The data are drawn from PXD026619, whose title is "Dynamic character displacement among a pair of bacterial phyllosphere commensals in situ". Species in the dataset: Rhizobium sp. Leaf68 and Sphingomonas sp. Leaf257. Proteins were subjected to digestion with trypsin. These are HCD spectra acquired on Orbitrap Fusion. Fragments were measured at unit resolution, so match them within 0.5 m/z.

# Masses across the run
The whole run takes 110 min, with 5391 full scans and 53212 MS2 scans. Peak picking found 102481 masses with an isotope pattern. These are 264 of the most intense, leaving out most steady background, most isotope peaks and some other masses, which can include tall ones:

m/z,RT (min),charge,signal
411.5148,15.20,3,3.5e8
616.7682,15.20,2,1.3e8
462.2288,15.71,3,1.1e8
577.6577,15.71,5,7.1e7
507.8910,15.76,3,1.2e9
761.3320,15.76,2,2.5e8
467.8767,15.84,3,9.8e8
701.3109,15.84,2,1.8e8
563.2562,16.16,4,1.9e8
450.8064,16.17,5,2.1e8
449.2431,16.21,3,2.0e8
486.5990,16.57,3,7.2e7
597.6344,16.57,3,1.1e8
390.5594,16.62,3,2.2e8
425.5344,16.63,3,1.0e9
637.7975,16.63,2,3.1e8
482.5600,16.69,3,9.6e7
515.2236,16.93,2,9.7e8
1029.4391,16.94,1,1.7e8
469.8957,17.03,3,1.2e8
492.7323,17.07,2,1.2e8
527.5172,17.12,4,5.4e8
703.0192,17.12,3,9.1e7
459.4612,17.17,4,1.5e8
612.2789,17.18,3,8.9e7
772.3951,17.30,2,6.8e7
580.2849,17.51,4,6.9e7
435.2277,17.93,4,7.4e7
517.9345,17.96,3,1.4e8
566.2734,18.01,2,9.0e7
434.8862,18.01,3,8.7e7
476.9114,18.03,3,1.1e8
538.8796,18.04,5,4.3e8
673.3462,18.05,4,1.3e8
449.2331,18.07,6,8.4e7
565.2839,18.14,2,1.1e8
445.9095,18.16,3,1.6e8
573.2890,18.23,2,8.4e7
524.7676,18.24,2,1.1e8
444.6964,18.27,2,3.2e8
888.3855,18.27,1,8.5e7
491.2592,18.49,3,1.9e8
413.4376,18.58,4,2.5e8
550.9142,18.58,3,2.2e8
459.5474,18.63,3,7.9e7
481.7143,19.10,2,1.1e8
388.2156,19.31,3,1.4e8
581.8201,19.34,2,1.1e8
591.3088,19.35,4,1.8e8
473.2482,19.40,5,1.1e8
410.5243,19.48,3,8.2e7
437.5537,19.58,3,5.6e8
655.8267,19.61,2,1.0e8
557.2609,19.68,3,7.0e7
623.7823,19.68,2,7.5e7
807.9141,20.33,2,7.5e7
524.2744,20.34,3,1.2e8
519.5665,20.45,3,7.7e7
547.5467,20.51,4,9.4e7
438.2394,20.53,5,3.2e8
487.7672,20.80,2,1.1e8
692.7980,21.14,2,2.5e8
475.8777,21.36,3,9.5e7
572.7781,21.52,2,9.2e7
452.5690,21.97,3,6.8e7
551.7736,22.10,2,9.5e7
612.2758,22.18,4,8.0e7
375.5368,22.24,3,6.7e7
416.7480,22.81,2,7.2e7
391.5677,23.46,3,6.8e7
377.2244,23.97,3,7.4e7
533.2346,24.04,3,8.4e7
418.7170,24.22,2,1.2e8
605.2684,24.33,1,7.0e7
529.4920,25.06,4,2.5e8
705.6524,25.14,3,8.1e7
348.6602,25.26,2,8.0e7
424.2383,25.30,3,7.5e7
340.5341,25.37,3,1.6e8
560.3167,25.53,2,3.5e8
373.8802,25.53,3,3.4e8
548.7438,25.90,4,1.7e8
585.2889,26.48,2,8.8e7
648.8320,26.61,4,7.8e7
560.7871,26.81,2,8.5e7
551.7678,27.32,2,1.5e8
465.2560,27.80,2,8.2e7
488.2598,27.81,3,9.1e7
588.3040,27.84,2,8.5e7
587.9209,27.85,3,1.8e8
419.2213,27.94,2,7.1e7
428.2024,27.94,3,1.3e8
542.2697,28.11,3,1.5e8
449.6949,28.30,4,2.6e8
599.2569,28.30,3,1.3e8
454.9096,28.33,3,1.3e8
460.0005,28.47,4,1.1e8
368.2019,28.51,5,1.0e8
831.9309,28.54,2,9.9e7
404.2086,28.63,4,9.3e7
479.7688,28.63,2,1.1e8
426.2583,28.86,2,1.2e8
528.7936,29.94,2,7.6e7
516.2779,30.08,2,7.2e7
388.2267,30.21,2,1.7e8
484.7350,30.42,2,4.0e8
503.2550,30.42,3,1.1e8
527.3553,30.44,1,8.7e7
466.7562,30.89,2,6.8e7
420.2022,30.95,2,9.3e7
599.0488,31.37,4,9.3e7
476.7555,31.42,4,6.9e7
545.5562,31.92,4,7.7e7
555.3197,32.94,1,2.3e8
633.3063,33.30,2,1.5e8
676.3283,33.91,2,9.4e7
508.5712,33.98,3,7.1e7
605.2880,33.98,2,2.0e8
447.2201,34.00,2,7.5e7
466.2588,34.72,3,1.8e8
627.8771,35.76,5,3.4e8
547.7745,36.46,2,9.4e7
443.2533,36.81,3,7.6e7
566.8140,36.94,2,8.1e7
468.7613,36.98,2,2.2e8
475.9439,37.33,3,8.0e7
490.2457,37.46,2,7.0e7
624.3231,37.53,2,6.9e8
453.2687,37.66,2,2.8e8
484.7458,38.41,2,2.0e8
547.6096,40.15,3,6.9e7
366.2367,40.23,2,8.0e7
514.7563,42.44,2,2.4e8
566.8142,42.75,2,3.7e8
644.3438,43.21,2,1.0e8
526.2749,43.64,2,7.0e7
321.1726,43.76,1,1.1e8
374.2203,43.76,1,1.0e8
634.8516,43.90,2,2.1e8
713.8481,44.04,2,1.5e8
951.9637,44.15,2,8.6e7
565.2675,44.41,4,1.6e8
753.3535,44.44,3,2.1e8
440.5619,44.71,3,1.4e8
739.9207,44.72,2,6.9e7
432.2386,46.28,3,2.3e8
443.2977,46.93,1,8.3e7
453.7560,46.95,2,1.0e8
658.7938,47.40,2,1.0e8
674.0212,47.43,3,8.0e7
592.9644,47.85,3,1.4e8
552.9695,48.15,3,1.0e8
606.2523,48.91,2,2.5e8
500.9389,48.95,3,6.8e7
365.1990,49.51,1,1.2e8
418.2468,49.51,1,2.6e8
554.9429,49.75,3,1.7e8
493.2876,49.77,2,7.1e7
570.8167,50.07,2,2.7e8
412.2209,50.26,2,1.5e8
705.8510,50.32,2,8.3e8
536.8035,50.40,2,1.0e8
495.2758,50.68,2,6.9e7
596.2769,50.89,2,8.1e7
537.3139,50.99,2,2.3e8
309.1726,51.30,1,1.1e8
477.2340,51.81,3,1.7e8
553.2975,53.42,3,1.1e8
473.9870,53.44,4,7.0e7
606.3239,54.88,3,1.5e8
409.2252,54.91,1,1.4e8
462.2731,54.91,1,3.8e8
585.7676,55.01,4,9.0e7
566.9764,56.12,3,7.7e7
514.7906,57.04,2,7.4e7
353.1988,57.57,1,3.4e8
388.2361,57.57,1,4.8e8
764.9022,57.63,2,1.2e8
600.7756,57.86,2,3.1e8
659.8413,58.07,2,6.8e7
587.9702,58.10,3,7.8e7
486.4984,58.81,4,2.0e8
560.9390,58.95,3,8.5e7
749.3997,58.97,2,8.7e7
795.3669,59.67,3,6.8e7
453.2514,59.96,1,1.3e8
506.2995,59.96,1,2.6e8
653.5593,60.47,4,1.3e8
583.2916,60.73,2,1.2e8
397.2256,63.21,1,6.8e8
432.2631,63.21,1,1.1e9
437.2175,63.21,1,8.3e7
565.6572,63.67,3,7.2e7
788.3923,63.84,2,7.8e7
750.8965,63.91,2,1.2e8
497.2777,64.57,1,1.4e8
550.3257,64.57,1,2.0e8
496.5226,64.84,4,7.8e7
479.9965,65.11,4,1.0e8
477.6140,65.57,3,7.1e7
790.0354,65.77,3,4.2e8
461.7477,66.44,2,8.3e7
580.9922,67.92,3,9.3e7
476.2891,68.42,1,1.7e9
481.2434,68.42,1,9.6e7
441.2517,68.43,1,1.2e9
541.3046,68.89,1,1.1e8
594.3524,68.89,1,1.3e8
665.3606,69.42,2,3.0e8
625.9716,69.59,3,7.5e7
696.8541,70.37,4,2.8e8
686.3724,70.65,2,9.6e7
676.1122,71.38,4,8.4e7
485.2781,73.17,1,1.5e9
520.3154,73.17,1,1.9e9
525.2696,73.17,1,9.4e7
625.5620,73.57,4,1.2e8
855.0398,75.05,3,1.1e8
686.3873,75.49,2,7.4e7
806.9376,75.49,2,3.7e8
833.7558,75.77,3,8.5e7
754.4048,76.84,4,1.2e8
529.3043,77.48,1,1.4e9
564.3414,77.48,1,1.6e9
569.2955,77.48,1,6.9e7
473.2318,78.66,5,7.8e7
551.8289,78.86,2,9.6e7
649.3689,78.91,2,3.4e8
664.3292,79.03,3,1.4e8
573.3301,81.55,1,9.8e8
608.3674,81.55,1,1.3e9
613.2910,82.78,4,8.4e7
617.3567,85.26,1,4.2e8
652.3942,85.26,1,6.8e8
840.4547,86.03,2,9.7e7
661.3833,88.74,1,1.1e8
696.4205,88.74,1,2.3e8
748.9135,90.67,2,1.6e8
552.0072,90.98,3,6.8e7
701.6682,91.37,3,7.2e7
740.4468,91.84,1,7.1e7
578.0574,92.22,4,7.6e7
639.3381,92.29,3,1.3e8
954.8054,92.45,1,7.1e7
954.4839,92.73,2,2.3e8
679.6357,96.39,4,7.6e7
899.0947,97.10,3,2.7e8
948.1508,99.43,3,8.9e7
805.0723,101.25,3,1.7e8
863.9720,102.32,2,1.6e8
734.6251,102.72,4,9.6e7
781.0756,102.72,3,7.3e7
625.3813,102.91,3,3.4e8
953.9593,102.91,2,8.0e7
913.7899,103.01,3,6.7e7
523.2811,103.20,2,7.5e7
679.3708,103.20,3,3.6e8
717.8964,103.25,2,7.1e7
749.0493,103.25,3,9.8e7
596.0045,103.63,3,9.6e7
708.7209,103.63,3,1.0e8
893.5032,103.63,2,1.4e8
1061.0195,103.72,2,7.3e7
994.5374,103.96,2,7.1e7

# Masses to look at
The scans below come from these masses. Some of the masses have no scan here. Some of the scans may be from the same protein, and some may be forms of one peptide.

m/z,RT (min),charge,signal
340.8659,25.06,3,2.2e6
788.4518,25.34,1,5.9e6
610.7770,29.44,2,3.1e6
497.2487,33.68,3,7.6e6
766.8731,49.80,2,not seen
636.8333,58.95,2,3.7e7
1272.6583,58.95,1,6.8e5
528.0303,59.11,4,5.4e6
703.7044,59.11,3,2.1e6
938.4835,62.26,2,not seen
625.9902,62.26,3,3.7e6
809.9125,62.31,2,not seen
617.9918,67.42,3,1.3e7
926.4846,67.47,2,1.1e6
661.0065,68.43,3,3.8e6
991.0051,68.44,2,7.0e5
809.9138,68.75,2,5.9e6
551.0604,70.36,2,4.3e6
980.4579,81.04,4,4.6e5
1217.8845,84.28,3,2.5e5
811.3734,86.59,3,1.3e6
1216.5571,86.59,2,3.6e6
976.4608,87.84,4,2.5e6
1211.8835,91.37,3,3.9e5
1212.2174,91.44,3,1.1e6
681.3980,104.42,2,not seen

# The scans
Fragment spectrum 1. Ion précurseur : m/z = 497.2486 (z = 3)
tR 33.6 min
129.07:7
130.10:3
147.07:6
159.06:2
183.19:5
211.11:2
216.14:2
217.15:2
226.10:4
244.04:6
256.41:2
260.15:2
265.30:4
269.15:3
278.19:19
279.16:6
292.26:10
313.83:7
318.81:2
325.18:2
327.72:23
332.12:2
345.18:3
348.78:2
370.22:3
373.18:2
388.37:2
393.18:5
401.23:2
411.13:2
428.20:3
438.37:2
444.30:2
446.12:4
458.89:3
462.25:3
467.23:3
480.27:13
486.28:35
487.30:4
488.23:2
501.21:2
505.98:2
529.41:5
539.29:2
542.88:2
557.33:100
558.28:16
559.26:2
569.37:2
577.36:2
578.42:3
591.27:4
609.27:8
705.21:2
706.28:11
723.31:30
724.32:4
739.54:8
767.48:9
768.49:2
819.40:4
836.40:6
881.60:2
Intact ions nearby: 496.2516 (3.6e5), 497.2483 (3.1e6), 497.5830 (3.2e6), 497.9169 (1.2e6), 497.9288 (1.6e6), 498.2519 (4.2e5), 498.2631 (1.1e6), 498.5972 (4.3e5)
Assigned peaks:
| m/z | ion |
|---|---|
| 147.07 | y1 |
| 278.19 | y2 |
| 393.18 | y3 |
| 480.27 | y4 |
| 609.27 | y5 |
| 723.31 | y6 |
| 836.40 | y7 |
| 467.23 | y8(2+) |
| 486.28 | b4 |
| 557.33 | b5 |
| 327.72 | b6(2+) |
| 767.48 | b7 |
| 881.60 | b8 |
| 505.98 | b9(2+) |
| 129.07 | y1-H2O |
| 462.25 | y4-H2O |
| 591.27 | y5-H2O |
| 706.28 | y6-NH3 |
| 819.40 | y7-NH3 |
| 539.29 | b5-H2O |
| 487.30 | b4 M+1 |
| 558.28 | b5 M+1 |
| 724.32 | y6 M+1 |
| 768.49 | b7 M+1 |
Shortlist:
* LRTDAPLNESDMK, 99%
From: Alkene reductase (N4G62_09990, A0ABU5LRM7, Sphingomonas sanguinis)

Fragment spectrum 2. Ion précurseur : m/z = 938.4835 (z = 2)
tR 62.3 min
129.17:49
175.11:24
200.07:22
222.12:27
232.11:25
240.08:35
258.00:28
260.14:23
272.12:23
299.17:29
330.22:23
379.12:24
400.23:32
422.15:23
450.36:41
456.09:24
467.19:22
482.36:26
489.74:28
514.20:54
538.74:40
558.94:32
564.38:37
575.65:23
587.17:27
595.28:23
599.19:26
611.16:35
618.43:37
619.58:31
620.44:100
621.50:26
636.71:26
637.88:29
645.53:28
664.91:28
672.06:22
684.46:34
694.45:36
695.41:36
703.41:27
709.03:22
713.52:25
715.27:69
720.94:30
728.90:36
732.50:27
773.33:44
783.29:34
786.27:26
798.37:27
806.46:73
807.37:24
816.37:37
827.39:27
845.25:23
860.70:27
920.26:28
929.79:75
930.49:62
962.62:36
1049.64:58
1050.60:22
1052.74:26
Assigned peaks:
| m/z | ion |
|---|---|
| 175.11 | y1 |
| 232.11 | y2 |
| 450.36 | y4 |
| 620.44 | y6 |
| 806.46 | y8 |
| 962.62 | y10 |
| 1049.64 | y11 |
| 827.39 | b8 |
| 694.45 | b7-H2O |
| 684.46 | a7 |
| 929.79 | precursor-H2O(2+) |
| 621.50 | y6 M+1 |
| 807.37 | y8 M+1 |
| 1050.60 | y11 M+1 |
Shortlist:
* EKAQAAIDSGVADGIAFGR, 50%
* EKAQAALDSGVADGIAFGR, 50%
I/L variants: identical fragment masses.
From: Alkene reductase (N4G62_09990, A0ABU5LRM7, Sphingomonas sanguinis)

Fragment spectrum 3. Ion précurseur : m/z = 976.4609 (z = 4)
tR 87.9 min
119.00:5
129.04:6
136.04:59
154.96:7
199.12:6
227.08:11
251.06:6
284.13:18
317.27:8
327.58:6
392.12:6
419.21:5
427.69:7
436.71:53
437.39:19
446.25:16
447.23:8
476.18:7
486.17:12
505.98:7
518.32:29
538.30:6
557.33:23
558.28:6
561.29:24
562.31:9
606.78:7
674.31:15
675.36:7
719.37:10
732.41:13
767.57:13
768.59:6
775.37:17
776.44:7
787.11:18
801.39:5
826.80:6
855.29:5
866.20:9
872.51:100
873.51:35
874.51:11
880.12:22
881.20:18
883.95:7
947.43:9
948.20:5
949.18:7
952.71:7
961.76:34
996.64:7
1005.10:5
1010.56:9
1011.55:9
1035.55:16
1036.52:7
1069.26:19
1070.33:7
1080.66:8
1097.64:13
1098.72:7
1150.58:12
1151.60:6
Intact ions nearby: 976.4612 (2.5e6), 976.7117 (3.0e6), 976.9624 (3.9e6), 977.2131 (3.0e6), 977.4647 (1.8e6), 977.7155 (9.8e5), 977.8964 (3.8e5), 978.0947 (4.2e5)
Compared with scan 1, the neutral mass is about 2413.09 Da heavier. The peaks in common include that scan's b4, b5, b7 and b9(2+).
Assigned peaks:
| m/z | ion |
|---|---|
| 317.27 | y3 |
| 446.25 | y4 |
| 561.29 | y5 |
| 674.31 | y6 |
| 775.37 | y7 |
| 872.51 | y8 |
| 436.71 | y8(2+) |
| 1035.55 | y9 |
| 518.32 | y9(2+) |
| 1150.58 | y10 |
| 883.95 | y16(2+) |
| 486.17 | b4 |
| 557.33 | b5 |
| 767.57 | b7 |
| 1010.56 | b9 |
| 505.98 | b9(2+) |
| 606.78 | b11(2+) |
| 787.11 | b14(2+) |
| 880.12 | b15(2+) |
| 961.76 | b16(2+) |
| 1005.10 | b17(2+) |
| 1069.26 | b18(2+) |
| 732.41 | b19(3+) |
| 1097.64 | b10 or b19(2+) |
| 136.04 | imm. Y |
| 558.28 | b5 M+1 |
| 562.31 | y5 M+1 |
| 675.36 | y6 M+1 |
| 768.59 | b7 M+1 |
| 776.44 | y7 M+1 |
| 873.51 | y8 M+1 |
| 1036.52 | y9 M+1 |
| 1151.60 | y10 M+1 |
Shortlist:
* LRTDAPLNESDMKTWYSQGPEGYIDYPTLDEAAR, 99%
From: Alkene reductase (N4G62_09990, A0ABU5LRM7, Sphingomonas sanguinis)

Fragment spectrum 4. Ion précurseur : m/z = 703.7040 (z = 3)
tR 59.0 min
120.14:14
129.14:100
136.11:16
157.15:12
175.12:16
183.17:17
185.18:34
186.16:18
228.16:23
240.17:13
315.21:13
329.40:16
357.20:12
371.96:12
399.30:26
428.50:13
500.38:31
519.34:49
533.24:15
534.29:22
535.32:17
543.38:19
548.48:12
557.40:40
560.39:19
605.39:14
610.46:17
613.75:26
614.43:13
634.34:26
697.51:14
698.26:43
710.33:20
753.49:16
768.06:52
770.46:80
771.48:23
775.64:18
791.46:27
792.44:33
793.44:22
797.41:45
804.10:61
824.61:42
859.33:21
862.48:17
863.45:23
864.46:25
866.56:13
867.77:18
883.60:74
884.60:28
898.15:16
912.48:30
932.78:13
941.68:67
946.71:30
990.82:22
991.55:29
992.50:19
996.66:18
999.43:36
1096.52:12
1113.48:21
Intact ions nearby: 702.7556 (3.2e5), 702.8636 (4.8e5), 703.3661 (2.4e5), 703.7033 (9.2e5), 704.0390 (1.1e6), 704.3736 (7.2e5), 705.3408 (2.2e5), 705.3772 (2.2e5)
Assigned peaks:
| m/z | ion |
|---|---|
| 519.34 | y4 |
| 634.34 | y5 |
| 797.41 | y6 |
| 399.30 | y6(2+) |
| 912.48 | y7 |
| 999.43 | y8 |
| 500.38 | y8(2+) |
| 1113.48 | y9 |
| 557.40 | y9(2+) |
| 613.75 | y10(2+) |
| 775.64 | y13(2+) |
| 804.10 | y14(2+) |
| 941.68 | y16(2+) |
| 228.16 | b2 |
| 560.39 | b5 |
| 329.40 | b6(2+) |
| 770.46 | b7 |
| 883.60 | b8 |
| 996.66 | b9 |
| 129.14 | y1-H2O |
| 1096.52 | y9-NH3 |
| 357.20 | b3-H2O |
| 753.49 | b7-NH3 |
| 866.56 | b8-NH3 |
| 120.14 | imm. F |
| 136.11 | imm. Y |
| 771.48 | b7 M+1 |
| 884.60 | b8 M+1 |
Shortlist:
* KVFQGPLILNSDYDSREK, 99%
From: Alkene reductase (N4G62_09990, A0ABU5LRM7, Sphingomonas sanguinis)

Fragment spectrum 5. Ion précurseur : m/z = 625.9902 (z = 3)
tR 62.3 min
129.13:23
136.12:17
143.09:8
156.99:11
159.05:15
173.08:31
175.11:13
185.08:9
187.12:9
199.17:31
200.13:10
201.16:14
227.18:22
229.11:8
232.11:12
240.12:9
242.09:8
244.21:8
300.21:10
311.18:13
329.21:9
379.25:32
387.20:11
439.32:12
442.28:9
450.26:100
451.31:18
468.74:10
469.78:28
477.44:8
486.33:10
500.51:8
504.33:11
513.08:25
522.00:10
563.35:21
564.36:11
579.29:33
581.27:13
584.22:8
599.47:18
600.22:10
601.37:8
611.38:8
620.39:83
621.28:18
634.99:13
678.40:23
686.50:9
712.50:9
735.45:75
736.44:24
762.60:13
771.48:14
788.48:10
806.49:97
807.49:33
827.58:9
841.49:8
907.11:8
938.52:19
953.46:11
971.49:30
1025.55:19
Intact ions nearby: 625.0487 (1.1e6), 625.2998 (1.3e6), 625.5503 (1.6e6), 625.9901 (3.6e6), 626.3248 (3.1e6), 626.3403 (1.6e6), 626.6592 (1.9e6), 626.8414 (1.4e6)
Assigned peaks:
| m/z | ion |
|---|---|
| 175.11 | y1 |
| 232.11 | y2 |
| 379.25 | y3 |
| 450.26 | y4 |
| 563.35 | y5 |
| 620.39 | y6 |
| 735.45 | y7 |
| 806.49 | y8 |
| 329.21 | b3 |
| 599.47 | b6 |
| 300.21 | b6(2+) |
| 712.50 | b7 |
| 827.58 | b8 |
| 971.49 | b10 |
| 486.33 | b10(2+) |
| 788.48 | y8-H2O |
| 953.46 | b10-H2O |
| 477.44 | b10-H2O(2+) |
| 451.31 | y4 M+1 |
| 621.28 | y6 M+1 |
| 736.44 | y7 M+1 |
| 807.49 | y8 M+1 |
Shortlist:
* EKAQAAIDSGVADGIAFGR, 50%
* EKAQAALDSGVADGIAFGR, 50%
I/L variants: identical fragment masses.
From: Alkene reductase (N4G62_09990, A0ABU5LRM7, Sphingomonas sanguinis)

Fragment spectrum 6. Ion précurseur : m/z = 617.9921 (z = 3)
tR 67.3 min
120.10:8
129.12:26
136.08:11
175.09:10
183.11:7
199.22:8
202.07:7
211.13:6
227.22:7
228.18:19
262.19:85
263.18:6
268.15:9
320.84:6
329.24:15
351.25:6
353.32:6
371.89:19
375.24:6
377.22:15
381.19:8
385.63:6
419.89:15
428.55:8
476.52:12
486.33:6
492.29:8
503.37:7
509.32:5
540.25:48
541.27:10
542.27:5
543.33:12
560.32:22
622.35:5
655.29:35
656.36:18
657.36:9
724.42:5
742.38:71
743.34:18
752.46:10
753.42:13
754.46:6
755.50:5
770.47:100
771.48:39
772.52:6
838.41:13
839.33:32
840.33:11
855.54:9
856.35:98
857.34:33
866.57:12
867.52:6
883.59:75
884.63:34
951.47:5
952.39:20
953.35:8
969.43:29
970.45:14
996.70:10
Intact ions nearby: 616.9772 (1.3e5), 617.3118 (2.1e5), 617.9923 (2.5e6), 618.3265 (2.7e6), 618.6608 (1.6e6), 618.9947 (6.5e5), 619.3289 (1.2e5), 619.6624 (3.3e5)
Relative to scan 4, the neutral mass is about 257.14 Da lighter. Recurring here: scan 4's b2, b5, b6(2+), b7, b8 and b9. Shifted by that mass: scan 4's y4 to 262.19 (y2 here), y5 to 377.22 (y3 here), y6 to 540.25 (y4 here), y7 to 655.29 (y5 here), y8 to 742.38 (y6 here).
Assigned peaks:
| m/z | ion |
|---|---|
| 175.09 | y1 |
| 262.19 | y2 |
| 377.22 | y3 |
| 540.25 | y4 |
| 655.29 | y5 |
| 742.38 | y6 |
| 371.89 | y6(2+) |
| 856.35 | y7 |
| 969.43 | y8 |
| 228.18 | b2 |
| 375.24 | b3 |
| 503.37 | b4 |
| 560.32 | b5 |
| 329.24 | b6(2+) |
| 770.47 | b7 |
| 883.59 | b8 |
| 996.70 | b9 |
| 838.41 | y7-H2O |
| 951.47 | y8-H2O |
| 952.39 | y8-NH3 |
| 211.13 | b2-NH3 |
| 486.33 | b4-NH3 |
| 543.33 | b5-NH3 |
| 752.46 | b7-H2O |
| 753.42 | b7-NH3 |
| 866.57 | b8-NH3 |
| 839.33 | b15(2+) or y7-NH3 |
| 120.10 | imm. F |
| 136.08 | imm. Y |
| 541.27 | y4 M+1 |
| 656.36 | y5 M+1 |
| 743.34 | y6 M+1 |
| 754.46 | b7-NH3 M+1 |
| 771.48 | b7 M+1 |
| 857.34 | y7 M+1 |
| 867.52 | b8-NH3 M+1 |
| 884.63 | b8 M+1 |
| 953.35 | y8-NH3 M+1 |
| 970.45 | y8 M+1 |
Shortlist:
* KVFQGPLILNSDYDSR, 99%
From: Alkene reductase (N4G62_09990, A0ABU5LRM7, Sphingomonas sanguinis)

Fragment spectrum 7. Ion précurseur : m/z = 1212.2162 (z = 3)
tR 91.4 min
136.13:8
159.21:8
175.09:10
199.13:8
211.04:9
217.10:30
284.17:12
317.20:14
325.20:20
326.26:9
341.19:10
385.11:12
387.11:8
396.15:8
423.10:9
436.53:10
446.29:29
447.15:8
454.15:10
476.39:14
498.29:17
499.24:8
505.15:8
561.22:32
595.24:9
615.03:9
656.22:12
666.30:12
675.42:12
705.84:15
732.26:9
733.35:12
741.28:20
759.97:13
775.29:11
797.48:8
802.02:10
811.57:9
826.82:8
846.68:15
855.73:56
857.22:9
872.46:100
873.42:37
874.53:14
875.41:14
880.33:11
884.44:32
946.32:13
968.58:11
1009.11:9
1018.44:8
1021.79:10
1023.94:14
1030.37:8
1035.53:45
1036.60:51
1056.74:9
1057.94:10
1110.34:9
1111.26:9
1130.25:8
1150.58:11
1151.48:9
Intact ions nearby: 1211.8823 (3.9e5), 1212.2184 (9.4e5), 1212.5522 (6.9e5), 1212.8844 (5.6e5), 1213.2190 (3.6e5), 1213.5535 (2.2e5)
Assigned peaks:
| m/z | ion |
|---|---|
| 175.09 | y1 |
| 317.20 | y3 |
| 446.29 | y4 |
| 561.22 | y5 |
| 775.29 | y7 |
| 872.46 | y8 |
| 1035.53 | y9 |
| 1150.58 | y10 |
| 855.73 | y15(2+) |
| 217.10 | b2 |
| 385.11 | b4 |
| 498.29 | b5 |
| 741.28 | b7 |
| 826.82 | b14(2+) |
| 199.13 | b2-H2O |
| 595.24 | b6-NH3 |
| 136.13 | imm. Y |
| 447.15 | y4 M+1 |
| 873.42 | y8 M+1 |
| 1151.48 | y10 M+1 |
Shortlist:
* TDAPLNESDMKTWYSQGPEGYIDYPTLDEAAR with an M+1 precursor, 90%
From: Alkene reductase (N4G62_09990, A0ABU5LRM7, Sphingomonas sanguinis)

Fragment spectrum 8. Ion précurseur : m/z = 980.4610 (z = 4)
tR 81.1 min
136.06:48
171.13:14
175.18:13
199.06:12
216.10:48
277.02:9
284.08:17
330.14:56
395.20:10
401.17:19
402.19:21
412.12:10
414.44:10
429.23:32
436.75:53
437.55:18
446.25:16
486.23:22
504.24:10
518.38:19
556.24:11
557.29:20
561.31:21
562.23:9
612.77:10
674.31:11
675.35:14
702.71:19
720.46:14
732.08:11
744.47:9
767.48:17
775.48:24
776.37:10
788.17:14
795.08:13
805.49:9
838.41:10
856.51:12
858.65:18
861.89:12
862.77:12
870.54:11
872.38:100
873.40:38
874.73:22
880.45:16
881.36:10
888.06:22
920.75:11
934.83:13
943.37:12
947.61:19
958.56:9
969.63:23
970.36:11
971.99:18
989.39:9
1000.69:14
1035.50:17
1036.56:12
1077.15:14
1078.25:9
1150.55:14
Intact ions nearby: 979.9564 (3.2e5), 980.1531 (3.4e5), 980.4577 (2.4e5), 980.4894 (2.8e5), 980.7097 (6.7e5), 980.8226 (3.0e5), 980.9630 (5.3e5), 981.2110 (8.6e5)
Against scan 3, this peptide measures about 16.00 Da heavier. Shared peaks include scan 3's y5, y6, y7, y8, y8(2+), y9, y9(2+) and y10. Moved by the same mass, divided by the ion's charge: scan 3's b14(2+) to 795.08, b15(2+) to 888.06, b16(2+) to 969.63, b18(2+) to 1077.15.
Assigned peaks:
| m/z | ion |
|---|---|
| 175.18 | y1 |
| 446.25 | y4 |
| 561.31 | y5 |
| 674.31 | y6 |
| 775.48 | y7 |
| 872.38 | y8 |
| 436.75 | y8(2+) |
| 1035.50 | y9 |
| 518.38 | y9(2+) |
| 1150.55 | y10 |
| 486.23 | b4 |
| 557.29 | b5 |
| 767.48 | b7 |
| 744.47 | b13(2+) |
| 795.08 | b14(2+) |
| 888.06 | b15(2+) |
| 969.63 | b16(2+) |
| 1077.15 | b18(2+) |
| 429.23 | y4-NH3 |
| 136.06 | imm. Y |
| 562.23 | y5 M+1 |
| 776.37 | y7 M+1 |
| 873.40 | y8 M+1 |
| 1036.56 | y9 M+1 |
Shortlist:
* LRTDAPLNESDM(ox)KTWYSQGPEGYIDYPTLDEAAR, 99%
From: Alkene reductase (N4G62_09990, A0ABU5LRM7, Sphingomonas sanguinis)

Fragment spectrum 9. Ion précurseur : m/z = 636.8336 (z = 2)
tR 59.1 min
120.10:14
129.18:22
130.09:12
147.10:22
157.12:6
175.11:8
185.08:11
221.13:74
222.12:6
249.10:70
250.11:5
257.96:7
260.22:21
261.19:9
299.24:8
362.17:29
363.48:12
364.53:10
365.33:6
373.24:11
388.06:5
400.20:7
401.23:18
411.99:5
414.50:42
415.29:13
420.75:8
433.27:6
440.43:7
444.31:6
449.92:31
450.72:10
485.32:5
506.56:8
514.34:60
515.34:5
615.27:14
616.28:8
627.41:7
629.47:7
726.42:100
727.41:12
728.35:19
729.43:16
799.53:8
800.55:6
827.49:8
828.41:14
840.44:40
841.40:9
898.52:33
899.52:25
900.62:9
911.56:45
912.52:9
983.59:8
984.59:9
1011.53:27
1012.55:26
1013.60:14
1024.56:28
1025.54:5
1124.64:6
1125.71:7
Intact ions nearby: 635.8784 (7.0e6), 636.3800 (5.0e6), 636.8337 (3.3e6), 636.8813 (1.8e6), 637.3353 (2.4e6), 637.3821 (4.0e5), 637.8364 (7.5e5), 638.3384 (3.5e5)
Assigned peaks:
| m/z | ion |
|---|---|
| 175.11 | y1 |
| 401.23 | y3 |
| 514.34 | y4 |
| 629.47 | y5 |
| 726.42 | y6 |
| 840.44 | y7 |
| 420.75 | y7(2+) |
| 911.56 | y8 |
| 1024.56 | y9 |
| 249.10 | b2 |
| 362.17 | b3 |
| 433.27 | b4 |
| 157.12 | y1-H2O |
| 627.41 | b6-NH3 |
| 221.13 | a2 |
| 120.10 | imm. F |
| 515.34 | y4 M+1 |
| 727.41 | y6 M+1 |
| 841.40 | y7 M+1 |
| 912.52 | y8 M+1 |
| 1025.54 | y9 M+1 |
Shortlist:
* TFLANPDLPER, 99%
From: Alkene reductase (N4G62_09990, A0ABU5LRM7, Sphingomonas sanguinis)

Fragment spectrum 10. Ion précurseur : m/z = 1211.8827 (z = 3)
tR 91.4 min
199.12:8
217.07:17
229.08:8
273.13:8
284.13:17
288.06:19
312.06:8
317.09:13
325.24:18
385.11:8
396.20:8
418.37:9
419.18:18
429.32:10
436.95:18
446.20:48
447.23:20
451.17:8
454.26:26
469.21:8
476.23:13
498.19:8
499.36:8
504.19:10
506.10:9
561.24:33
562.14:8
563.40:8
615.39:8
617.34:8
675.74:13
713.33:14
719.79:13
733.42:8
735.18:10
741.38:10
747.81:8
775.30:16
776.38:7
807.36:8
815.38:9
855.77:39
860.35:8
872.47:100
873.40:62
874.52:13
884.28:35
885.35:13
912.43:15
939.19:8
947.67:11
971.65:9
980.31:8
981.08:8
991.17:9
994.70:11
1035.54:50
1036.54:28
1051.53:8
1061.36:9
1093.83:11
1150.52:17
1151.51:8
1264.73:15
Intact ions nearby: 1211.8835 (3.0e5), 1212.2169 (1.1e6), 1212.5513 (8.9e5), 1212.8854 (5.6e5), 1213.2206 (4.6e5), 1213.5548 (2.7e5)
Against scan 3, the neutral mass is about 269.19 Da lighter. The peaks in common include that scan's y4, y5, y7, y8, y8(2+), y9, y10 and y16(2+). Shifted by that mass: scan 3's b4 to 217.07 (b2 here), b5 to 288.06 (b3 here), b7 to 498.19 (b5 here), b9 to 741.38 (b7 here).
Assigned peaks:
| m/z | ion |
|---|---|
| 317.09 | y3 |
| 446.20 | y4 |
| 561.24 | y5 |
| 775.30 | y7 |
| 872.47 | y8 |
| 436.95 | y8(2+) |
| 1035.54 | y9 |
| 1150.52 | y10 |
| 807.36 | y14(2+) |
| 855.77 | y15(2+) |
| 884.28 | y16(2+) |
| 217.07 | b2 |
| 288.06 | b3 |
| 385.11 | b4 |
| 498.19 | b5 |
| 741.38 | b7 |
| 229.08 | y2-NH3 |
| 199.12 | b2-H2O |
| 713.33 | a7 |
| 562.14 | y5 M+1 |
| 776.38 | y7 M+1 |
| 873.40 | y8 M+1 |
| 1036.54 | y9 M+1 |
| 1151.51 | y10 M+1 |
Shortlist:
* TDAPLNESDMKTWYSQGPEGYIDYPTLDEAAR, 99%
From: Alkene reductase (N4G62_09990, A0ABU5LRM7, Sphingomonas sanguinis)

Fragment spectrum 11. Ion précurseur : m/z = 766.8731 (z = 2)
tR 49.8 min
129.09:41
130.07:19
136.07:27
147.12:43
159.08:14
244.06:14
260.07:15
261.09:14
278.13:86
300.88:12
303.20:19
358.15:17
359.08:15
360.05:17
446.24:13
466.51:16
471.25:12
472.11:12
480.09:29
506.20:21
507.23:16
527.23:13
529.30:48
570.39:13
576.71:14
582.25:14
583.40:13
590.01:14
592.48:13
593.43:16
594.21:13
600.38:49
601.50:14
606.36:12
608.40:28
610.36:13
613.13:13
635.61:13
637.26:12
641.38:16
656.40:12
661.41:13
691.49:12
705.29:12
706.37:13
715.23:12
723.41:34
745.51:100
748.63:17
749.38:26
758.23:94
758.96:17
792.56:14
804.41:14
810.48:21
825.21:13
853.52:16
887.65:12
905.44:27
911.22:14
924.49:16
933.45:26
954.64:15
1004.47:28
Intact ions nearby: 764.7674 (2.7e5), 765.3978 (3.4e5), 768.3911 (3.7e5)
Compared with scan 1, this peptide measures about 43.01 Da heavier. The peaks in common include that scan's y1, y2, y4 and y6. Shifted by that mass: scan 1's b4 to 529.30, b5 to 600.38, b7 to 810.48, b8 to 924.49.
Assigned peaks:
| m/z | ion |
|---|---|
| 147.12 | y1 |
| 278.13 | y2 |
| 480.09 | y4 |
| 723.41 | y6 |
| 933.45 | y8 |
| 1004.47 | y9 |
| 529.30 | b4 |
| 600.38 | b5 |
| 810.48 | b7 |
| 924.49 | b8 |
| 705.29 | y6-H2O |
| 582.25 | b5-H2O |
| 129.09 | a1 |
| 758.23 | precursor-H2O(2+) |
| 601.50 | b5 M+1 |
Shortlist:
* (carb)-LRTDAPLNESDMK, 85%
From: Alkene reductase (N4G62_09990, A0ABU5LRM7, Sphingomonas sanguinis)

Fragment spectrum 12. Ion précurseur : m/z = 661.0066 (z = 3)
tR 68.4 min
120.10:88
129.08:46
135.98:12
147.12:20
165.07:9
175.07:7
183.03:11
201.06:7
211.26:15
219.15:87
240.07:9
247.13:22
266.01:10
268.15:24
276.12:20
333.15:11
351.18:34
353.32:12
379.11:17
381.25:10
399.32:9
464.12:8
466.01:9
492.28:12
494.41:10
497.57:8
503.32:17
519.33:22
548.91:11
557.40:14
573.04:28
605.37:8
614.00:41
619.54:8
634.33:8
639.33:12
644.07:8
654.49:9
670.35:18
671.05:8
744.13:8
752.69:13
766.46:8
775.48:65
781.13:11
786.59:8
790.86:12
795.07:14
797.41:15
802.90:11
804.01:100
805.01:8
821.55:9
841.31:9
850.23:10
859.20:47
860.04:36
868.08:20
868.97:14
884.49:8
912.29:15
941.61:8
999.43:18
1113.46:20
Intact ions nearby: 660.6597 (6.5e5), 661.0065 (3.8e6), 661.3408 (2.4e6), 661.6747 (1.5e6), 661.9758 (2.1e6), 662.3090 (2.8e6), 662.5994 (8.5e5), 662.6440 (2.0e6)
Compared with scan 4, this peptide measures about 128.09 Da lighter. Recurring here: scan 4's y6(2+), y7, y8, y9, y9(2+), y10(2+), y14(2+) and y16(2+).
Assigned peaks:
| m/z | ion |
|---|---|
| 147.12 | y1 |
| 276.12 | y2 |
| 519.33 | y4 |
| 634.33 | y5 |
| 797.41 | y6 |
| 399.32 | y6(2+) |
| 912.29 | y7 |
| 999.43 | y8 |
| 1113.46 | y9 |
| 557.40 | y9(2+) |
| 614.00 | y10(2+) |
| 670.35 | y11(2+) |
| 804.01 | y14(2+) |
| 868.08 | y15(2+) |
| 941.61 | y16(2+) |
| 247.13 | b2 |
| 129.08 | y1-H2O |
| 795.07 | y14-H2O(2+) |
| 219.15 | a2 |
| 775.48 | b14(2+) or y13(2+) |
| 120.10 | imm. F |
| 135.98 | imm. Y |
Shortlist:
* VFQGPLILNSDYDSREK, 99%
From: Alkene reductase (N4G62_09990, A0ABU5LRM7, Sphingomonas sanguinis)

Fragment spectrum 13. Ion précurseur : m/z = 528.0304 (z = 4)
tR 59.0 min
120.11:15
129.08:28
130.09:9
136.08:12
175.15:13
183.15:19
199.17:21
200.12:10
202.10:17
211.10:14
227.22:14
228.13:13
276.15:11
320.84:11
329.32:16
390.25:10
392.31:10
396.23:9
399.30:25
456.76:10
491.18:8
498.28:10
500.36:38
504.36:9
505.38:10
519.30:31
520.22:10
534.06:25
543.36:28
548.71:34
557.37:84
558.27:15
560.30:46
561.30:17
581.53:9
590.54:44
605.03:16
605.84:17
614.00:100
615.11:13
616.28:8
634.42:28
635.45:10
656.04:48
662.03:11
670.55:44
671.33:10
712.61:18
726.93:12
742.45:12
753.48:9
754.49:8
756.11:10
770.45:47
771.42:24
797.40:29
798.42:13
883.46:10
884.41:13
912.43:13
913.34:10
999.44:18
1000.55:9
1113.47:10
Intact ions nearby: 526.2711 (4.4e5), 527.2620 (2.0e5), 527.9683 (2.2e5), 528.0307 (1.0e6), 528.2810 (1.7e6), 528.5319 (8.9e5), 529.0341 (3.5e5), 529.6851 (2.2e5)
Same neutral mass as scan 4, at another charge and at about the same time. Shared peaks include scan 4's y6, y6(2+), y7, y8, y8(2+), y9, y9(2+) and y10(2+).
Assigned peaks:
| m/z | ion |
|---|---|
| 276.15 | y2 |
| 519.30 | y4 |
| 634.42 | y5 |
| 797.40 | y6 |
| 399.30 | y6(2+) |
| 912.43 | y7 |
| 456.76 | y7(2+) |
| 999.44 | y8 |
| 500.36 | y8(2+) |
| 1113.47 | y9 |
| 557.37 | y9(2+) |
| 614.00 | y10(2+) |
| 670.55 | y11(2+) |
| 726.93 | y12(2+) |
| 560.30 | b5 |
| 329.32 | b6(2+) |
| 770.45 | b7 |
| 883.46 | b8 |
| 129.08 | y1-H2O |
| 211.10 | b2-NH3 |
| 753.48 | b7-NH3 |
| 590.54 | b11-H2O(2+) |
| 742.45 | a7 |
| 120.11 | imm. F |
| 136.08 | imm. Y |
| 520.22 | y4 M+1 |
| 561.30 | b5 M+1 |
| 635.45 | y5 M+1 |
| 771.42 | b7 M+1 |
| 798.42 | y6 M+1 |
| 1000.55 | y8 M+1 |
Shortlist:
* KVFQGPLILNSDYDSREK, 99%
From: Alkene reductase (N4G62_09990, A0ABU5LRM7, Sphingomonas sanguinis)

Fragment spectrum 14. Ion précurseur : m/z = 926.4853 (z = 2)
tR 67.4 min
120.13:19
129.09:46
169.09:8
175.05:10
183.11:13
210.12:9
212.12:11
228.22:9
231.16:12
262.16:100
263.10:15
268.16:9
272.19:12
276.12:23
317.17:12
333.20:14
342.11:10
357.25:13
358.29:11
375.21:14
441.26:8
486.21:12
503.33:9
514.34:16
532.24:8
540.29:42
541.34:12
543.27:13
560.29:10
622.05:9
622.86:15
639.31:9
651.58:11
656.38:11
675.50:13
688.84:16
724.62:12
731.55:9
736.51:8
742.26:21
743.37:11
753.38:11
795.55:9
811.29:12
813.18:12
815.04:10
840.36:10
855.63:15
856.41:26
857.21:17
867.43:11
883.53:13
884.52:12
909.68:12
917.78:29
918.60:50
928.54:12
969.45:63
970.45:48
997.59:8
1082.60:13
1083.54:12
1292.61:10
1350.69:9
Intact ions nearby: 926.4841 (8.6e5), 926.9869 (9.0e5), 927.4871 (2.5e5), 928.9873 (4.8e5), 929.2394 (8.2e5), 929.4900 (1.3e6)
Same neutral mass as scan 6, in a different charge state and at about the same time. Shared peaks include that scan's b5, b8, y1, y2, y4, y6, y7 and y8.
Assigned peaks:
| m/z | ion |
|---|---|
| 175.05 | y1 |
| 262.16 | y2 |
| 540.29 | y4 |
| 742.26 | y6 |
| 856.41 | y7 |
| 969.45 | y8 |
| 1082.60 | y9 |
| 1292.61 | y11 |
| 675.50 | y12(2+) |
| 813.18 | y14(2+) |
| 228.22 | b2 |
| 375.21 | b3 |
| 503.33 | b4 |
| 560.29 | b5 |
| 883.53 | b8 |
| 210.12 | b2-H2O |
| 357.25 | b3-H2O |
| 486.21 | b4-NH3 |
| 543.27 | b5-NH3 |
| 639.31 | b6-H2O |
| 753.38 | b7-NH3 |
| 532.24 | a5 |
| 917.78 | precursor-H2O(2+) |
| 120.13 | imm. F |
| 541.34 | y4 M+1 |
| 743.37 | y6 M+1 |
| 970.45 | y8 M+1 |
Shortlist:
* KVFQGPLILNSDYDSR, 99%
From: Alkene reductase (N4G62_09990, A0ABU5LRM7, Sphingomonas sanguinis)

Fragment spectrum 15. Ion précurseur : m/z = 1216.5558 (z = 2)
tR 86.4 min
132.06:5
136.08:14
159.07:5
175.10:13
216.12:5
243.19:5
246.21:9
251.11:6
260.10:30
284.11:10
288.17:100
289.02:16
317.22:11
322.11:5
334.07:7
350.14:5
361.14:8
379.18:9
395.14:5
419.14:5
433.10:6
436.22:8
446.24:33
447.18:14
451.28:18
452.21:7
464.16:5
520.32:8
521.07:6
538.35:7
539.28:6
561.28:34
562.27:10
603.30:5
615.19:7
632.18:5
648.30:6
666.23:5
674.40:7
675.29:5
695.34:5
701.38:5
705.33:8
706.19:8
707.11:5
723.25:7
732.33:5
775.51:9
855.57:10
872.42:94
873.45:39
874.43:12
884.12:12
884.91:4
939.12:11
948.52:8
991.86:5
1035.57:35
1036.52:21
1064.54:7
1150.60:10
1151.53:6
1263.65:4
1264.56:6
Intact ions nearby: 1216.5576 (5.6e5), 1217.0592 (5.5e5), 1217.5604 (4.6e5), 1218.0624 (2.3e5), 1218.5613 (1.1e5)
Against scan 10, the neutral mass is about 1201.53 Da lighter. The peaks in common include that scan's y4, y5, y7, y8, y9, y10, y15(2+) and y16(2+).
Assigned peaks:
| m/z | ion |
|---|---|
| 175.10 | y1 |
| 246.21 | y2 |
| 317.22 | y3 |
| 446.24 | y4 |
| 561.28 | y5 |
| 674.40 | y6 |
| 775.51 | y7 |
| 872.42 | y8 |
| 1035.57 | y9 |
| 1150.60 | y10 |
| 1263.65 | y11 |
| 855.57 | y15(2+) |
| 884.12 | y16(2+) |
| 288.17 | b2 |
| 451.28 | b3 |
| 538.35 | b4 |
| 666.23 | b5 |
| 723.25 | b6 |
| 939.12 | y17-H2O(2+) |
| 520.32 | b4-H2O |
| 648.30 | b5-H2O |
| 705.33 | b6-H2O |
| 706.19 | b6-NH3 |
| 1264.56 | b11-H2O |
| 260.10 | a2 |
| 695.34 | a6 |
| 136.08 | imm. Y |
| 159.07 | imm. W |
| 452.21 | b3 M+1 |
| 562.27 | y5 M+1 |
| 873.45 | y8 M+1 |
| 1036.52 | y9 M+1 |
Shortlist:
* TWYSQGPEGYIDYPTLDEAAR, 99%
From: Alkene reductase (N4G62_09990, A0ABU5LRM7, Sphingomonas sanguinis)

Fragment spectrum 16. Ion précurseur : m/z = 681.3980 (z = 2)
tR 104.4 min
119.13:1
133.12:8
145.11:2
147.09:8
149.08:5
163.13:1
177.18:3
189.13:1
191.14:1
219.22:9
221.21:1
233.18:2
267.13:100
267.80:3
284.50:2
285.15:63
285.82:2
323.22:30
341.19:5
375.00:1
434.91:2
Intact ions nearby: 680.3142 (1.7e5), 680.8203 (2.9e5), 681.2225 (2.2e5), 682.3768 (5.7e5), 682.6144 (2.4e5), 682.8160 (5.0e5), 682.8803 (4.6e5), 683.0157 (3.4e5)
Assigned peaks: no ion series assigned
Shortlist: unknown

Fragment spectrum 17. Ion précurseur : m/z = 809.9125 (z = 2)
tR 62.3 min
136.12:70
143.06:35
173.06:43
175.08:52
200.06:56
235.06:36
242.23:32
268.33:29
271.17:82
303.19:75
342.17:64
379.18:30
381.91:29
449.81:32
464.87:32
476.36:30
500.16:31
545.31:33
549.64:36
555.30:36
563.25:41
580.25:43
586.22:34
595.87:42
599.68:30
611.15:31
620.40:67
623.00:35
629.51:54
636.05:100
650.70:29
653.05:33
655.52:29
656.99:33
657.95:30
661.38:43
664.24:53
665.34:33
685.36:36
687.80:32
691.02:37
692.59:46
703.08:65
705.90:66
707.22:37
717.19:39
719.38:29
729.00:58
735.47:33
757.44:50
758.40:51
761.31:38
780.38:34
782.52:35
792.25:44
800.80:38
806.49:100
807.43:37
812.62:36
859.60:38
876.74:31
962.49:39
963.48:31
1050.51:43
Assigned peaks:
| m/z | ion |
|---|---|
| 175.08 | y1 |
| 379.18 | y3 |
| 563.25 | y5 |
| 620.40 | y6 |
| 735.47 | y7 |
| 806.49 | y8 |
| 962.49 | y10 |
| 200.06 | b2 |
| 271.17 | b3 |
| 342.17 | b4 |
| 545.31 | y5-H2O |
| 800.80 | precursor-H2O(2+) |
| 807.43 | y8 M+1 |
Shortlist:
* AQAAIDSGVADGIAFGR, 50%
* AQAALDSGVADGIAFGR, 50%
I/L variants: identical fragment masses.
From: Alkene reductase (N4G62_09990, A0ABU5LRM7, Sphingomonas sanguinis)

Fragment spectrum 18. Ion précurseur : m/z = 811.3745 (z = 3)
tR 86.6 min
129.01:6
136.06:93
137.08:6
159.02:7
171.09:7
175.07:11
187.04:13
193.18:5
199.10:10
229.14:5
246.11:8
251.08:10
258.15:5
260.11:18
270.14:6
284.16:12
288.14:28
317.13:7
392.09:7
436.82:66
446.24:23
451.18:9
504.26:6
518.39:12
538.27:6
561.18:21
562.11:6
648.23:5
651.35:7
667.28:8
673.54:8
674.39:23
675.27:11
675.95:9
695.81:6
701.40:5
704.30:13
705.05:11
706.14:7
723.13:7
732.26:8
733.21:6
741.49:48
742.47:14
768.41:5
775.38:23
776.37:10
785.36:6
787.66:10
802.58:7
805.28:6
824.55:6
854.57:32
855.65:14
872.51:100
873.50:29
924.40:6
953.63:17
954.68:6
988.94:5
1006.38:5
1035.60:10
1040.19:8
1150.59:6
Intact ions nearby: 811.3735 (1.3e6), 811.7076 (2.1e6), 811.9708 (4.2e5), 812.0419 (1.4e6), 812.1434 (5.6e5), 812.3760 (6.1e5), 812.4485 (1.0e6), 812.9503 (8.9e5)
The same neutral mass as scan 15, at another charge and at about the same time. Shared peaks include scan 15's y3, y4, y5, y6, y7, y8, y9 and y10.
Assigned peaks:
| m/z | ion |
|---|---|
| 175.07 | y1 |
| 246.11 | y2 |
| 317.13 | y3 |
| 446.24 | y4 |
| 561.18 | y5 |
| 674.39 | y6 |
| 775.38 | y7 |
| 872.51 | y8 |
| 436.82 | y8(2+) |
| 1035.60 | y9 |
| 518.39 | y9(2+) |
| 1150.59 | y10 |
| 288.14 | b2 |
| 451.18 | b3 |
| 538.27 | b4 |
| 1006.38 | b9 |
| 229.14 | y2-NH3 |
| 705.05 | y12-H2O(2+) |
| 270.14 | b2-H2O |
| 648.23 | b5-H2O |
| 260.11 | a2 |
| 136.06 | imm. Y |
| 562.11 | y5 M+1 |
| 675.27 | y6 M+1 |
| 776.37 | y7 M+1 |
| 873.50 | y8 M+1 |
Shortlist:
* TWYSQGPEGYIDYPTLDEAAR, 99%
From: Alkene reductase (N4G62_09990, A0ABU5LRM7, Sphingomonas sanguinis)

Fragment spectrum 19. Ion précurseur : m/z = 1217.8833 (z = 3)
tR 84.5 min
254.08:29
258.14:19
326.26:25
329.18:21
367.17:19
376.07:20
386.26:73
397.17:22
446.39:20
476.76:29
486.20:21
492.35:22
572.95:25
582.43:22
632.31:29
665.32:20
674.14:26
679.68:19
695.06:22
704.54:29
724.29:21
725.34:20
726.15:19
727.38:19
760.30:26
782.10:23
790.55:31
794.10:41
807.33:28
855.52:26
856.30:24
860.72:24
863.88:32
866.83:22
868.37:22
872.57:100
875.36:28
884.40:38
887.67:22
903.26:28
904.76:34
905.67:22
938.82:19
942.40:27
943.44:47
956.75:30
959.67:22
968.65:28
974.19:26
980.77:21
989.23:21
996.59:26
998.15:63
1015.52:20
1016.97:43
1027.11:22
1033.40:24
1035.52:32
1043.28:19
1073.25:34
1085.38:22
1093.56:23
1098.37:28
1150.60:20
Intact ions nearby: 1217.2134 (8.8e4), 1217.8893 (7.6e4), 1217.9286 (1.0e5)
Assigned peaks:
| m/z | ion |
|---|---|
| 446.39 | y4 |
| 872.57 | y8 |
| 1035.52 | y9 |
| 1150.60 | y10 |
| 884.40 | y16(2+) |
| 1073.25 | y19(2+) |
| 903.26 | y23(3+) |
| 943.44 | b9 |
| 942.40 | b16(2+) |
| 367.17 | b4-H2O |
| 724.29 | b7-NH3 |
| 855.52 | y15(2+) or y8-NH3 |
Shortlist:
* TDAPLNESDM(ox)KTWYSQGPEGYIDYPTLDEAAR with an M+2 precursor, 85%
From: Alkene reductase (N4G62_09990, A0ABU5LRM7, Sphingomonas sanguinis)

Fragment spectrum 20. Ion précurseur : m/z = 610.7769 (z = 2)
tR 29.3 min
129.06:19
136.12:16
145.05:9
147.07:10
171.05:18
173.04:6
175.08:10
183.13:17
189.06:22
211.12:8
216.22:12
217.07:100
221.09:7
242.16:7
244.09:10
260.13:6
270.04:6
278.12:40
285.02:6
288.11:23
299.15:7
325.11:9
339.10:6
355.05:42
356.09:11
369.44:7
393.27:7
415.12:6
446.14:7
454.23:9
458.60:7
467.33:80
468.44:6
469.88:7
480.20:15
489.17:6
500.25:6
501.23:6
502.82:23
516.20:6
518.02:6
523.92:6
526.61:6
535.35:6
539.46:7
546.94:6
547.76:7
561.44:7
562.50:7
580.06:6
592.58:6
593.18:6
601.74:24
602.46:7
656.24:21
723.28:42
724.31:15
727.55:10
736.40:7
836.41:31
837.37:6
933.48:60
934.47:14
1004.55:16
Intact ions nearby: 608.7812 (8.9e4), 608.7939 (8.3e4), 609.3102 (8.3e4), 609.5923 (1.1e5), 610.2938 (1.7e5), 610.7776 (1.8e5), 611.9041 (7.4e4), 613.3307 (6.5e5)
Relative to scan 1, this peptide measures about 269.18 Da lighter. Shared peaks include that scan's y1, y2, y3, y4, y6, y7 and y8(2+). Moved by the same mass: that scan's b4 to 217.07 (b2 here), b5 to 288.11 (b3 here).
Assigned peaks:
| m/z | ion |
|---|---|
| 147.07 | y1 |
| 278.12 | y2 |
| 393.27 | y3 |
| 480.20 | y4 |
| 723.28 | y6 |
| 836.41 | y7 |
| 933.48 | y8 |
| 467.33 | y8(2+) |
| 1004.55 | y9 |
| 502.82 | y9(2+) |
| 217.07 | b2 |
| 288.11 | b3 |
| 129.06 | y1-H2O |
| 270.04 | b3-H2O |
| 189.06 | a2 |
| 601.74 | precursor-H2O(2+) |
| 837.37 | y7 M+1 |
| 934.47 | y8 M+1 |
Shortlist:
* TDAPLNESDMK, 99%
From: Alkene reductase (N4G62_09990, A0ABU5LRM7, Sphingomonas sanguinis)

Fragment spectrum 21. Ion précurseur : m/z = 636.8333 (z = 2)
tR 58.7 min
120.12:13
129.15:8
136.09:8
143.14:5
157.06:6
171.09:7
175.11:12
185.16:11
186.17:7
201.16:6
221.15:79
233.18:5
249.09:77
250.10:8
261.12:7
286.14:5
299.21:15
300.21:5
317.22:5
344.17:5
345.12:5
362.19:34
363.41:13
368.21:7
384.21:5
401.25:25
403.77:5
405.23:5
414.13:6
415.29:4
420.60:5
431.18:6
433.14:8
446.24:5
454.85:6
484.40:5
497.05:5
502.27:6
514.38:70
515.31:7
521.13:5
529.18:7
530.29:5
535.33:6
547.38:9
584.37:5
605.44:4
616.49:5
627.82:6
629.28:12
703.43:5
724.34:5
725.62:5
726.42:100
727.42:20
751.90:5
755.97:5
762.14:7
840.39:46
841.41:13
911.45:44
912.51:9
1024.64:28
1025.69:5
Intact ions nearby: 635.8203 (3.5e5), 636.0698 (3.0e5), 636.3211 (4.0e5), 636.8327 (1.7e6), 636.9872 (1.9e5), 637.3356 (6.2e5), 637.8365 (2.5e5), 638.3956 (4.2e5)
Same precursor as scan 9 and at about the same time. The peaks in common include that scan's y1, y3, y4, y5, y6, y7, y8 and y9.
Assigned peaks:
| m/z | ion |
|---|---|
| 175.11 | y1 |
| 401.25 | y3 |
| 514.38 | y4 |
| 629.28 | y5 |
| 726.42 | y6 |
| 840.39 | y7 |
| 911.45 | y8 |
| 1024.64 | y9 |
| 249.09 | b2 |
| 362.19 | b3 |
| 433.14 | b4 |
| 547.38 | b5 |
| 157.06 | y1-H2O |
| 286.14 | y2-H2O |
| 384.21 | y3-NH3 |
| 344.17 | b3-H2O |
| 529.18 | b5-H2O |
| 221.15 | a2 |
| 405.23 | a4 |
| 627.82 | precursor-H2O(2+) |
| 120.12 | imm. F |
| 515.31 | y4 M+1 |
| 727.42 | y6 M+1 |
| 841.41 | y7 M+1 |
| 912.51 | y8 M+1 |
| 1025.69 | y9 M+1 |
Shortlist:
* TFLANPDLPER, 99%
From: Alkene reductase (N4G62_09990, A0ABU5LRM7, Sphingomonas sanguinis)

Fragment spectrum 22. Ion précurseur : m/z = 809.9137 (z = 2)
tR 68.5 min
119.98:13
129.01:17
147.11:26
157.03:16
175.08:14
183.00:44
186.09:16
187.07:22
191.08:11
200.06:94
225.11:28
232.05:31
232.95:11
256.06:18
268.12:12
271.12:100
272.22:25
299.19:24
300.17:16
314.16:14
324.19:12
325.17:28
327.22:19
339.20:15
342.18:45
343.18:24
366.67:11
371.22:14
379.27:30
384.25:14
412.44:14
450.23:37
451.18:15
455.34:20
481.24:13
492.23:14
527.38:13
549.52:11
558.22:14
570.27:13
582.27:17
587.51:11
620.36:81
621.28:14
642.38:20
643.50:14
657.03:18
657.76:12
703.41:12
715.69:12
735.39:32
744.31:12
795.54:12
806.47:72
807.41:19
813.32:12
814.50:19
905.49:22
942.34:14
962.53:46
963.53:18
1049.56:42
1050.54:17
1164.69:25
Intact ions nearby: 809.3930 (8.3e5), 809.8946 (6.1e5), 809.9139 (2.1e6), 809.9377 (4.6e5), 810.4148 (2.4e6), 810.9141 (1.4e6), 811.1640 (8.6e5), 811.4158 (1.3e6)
Assigned peaks:
| m/z | ion |
|---|---|
| 175.08 | y1 |
| 232.05 | y2 |
| 379.27 | y3 |
| 450.23 | y4 |
| 620.36 | y6 |
| 735.39 | y7 |
| 806.47 | y8 |
| 905.49 | y9 |
| 962.53 | y10 |
| 1049.56 | y11 |
| 1164.69 | y12 |
| 200.06 | b2 |
| 271.12 | b3 |
| 342.18 | b4 |
| 455.34 | b5 |
| 570.27 | b6 |
| 813.32 | b9 |
| 157.03 | y1-H2O |
| 183.00 | b2-NH3 |
| 324.19 | b4-H2O |
| 325.17 | b4-NH3 |
| 314.16 | a4 |
| 119.98 | imm. F |
| 451.18 | y4 M+1 |
| 621.28 | y6 M+1 |
| 807.41 | y8 M+1 |
| 963.53 | y10 M+1 |
| 1050.54 | y11 M+1 |
Shortlist:
* AQAAIDSGVADGIAFGR, 50%
* AQAALDSGVADGIAFGR, 50%
I/L variants: identical fragment masses.
From: Alkene reductase (N4G62_09990, A0ABU5LRM7, Sphingomonas sanguinis)

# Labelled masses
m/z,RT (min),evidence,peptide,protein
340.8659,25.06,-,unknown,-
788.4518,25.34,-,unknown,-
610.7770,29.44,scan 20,TDAPLNESDMK,Alkene reductase (A0ABU5LRM7)
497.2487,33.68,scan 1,LRTDAPLNESDMK,Alkene reductase (A0ABU5LRM7)
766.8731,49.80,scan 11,(carb)-LRTDAPLNESDMK,Alkene reductase (A0ABU5LRM7)
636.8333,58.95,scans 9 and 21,TFLANPDLPER,Alkene reductase (A0ABU5LRM7)
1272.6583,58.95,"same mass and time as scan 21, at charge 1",TFLANPDLPER,Alkene reductase (A0ABU5LRM7)
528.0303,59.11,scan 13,KVFQGPLILNSDYDSREK,Alkene reductase (A0ABU5LRM7)
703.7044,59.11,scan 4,KVFQGPLILNSDYDSREK,Alkene reductase (A0ABU5LRM7)
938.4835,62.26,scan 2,EKAQAAIDSGVADGIAFGR (I or L uncertain),Alkene reductase (A0ABU5LRM7)
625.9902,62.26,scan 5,EKAQAAIDSGVADGIAFGR (I or L uncertain),Alkene reductase (A0ABU5LRM7)
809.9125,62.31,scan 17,AQAAIDSGVADGIAFGR (I or L uncertain),Alkene reductase (A0ABU5LRM7)
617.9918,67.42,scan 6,KVFQGPLILNSDYDSR,Alkene reductase (A0ABU5LRM7)
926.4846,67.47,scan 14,KVFQGPLILNSDYDSR,Alkene reductase (A0ABU5LRM7)
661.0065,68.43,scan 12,VFQGPLILNSDYDSREK,Alkene reductase (A0ABU5LRM7)
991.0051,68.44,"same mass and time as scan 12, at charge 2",VFQGPLILNSDYDSREK,Alkene reductase (A0ABU5LRM7)
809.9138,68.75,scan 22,AQAAIDSGVADGIAFGR (I or L uncertain),Alkene reductase (A0ABU5LRM7)
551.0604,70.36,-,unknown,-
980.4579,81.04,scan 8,LRTDAPLNESDM(ox)KTWYSQGPEGYIDYPTLDEAAR,Alkene reductase (A0ABU5LRM7)
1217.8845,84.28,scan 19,TDAPLNESDM(ox)KTWYSQGPEGYIDYPTLDEAAR with an M+2 precursor,Alkene reductase (A0ABU5LRM7)
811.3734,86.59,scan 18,TWYSQGPEGYIDYPTLDEAAR,Alkene reductase (A0ABU5LRM7)
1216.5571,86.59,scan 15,TWYSQGPEGYIDYPTLDEAAR,Alkene reductase (A0ABU5LRM7)
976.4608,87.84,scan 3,LRTDAPLNESDMKTWYSQGPEGYIDYPTLDEAAR,Alkene reductase (A0ABU5LRM7)
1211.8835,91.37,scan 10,TDAPLNESDMKTWYSQGPEGYIDYPTLDEAAR,Alkene reductase (A0ABU5LRM7)
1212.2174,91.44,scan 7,TDAPLNESDMKTWYSQGPEGYIDYPTLDEAAR with an M+1 precursor,Alkene reductase (A0ABU5LRM7)
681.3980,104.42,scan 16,unknown,-

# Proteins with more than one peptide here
- Scans 1, 2, 3, 4, 5, 6, 7, 8, 9, 10, 11, 12, 13, 14, 15, 17, 18, 19, 20, 21 and 22: 11 peptides of Alkene reductase (N4G62_09990, A0ABU5LRM7, Sphingomonas sanguinis). These scans cover residues 283-362 of its 364 residues.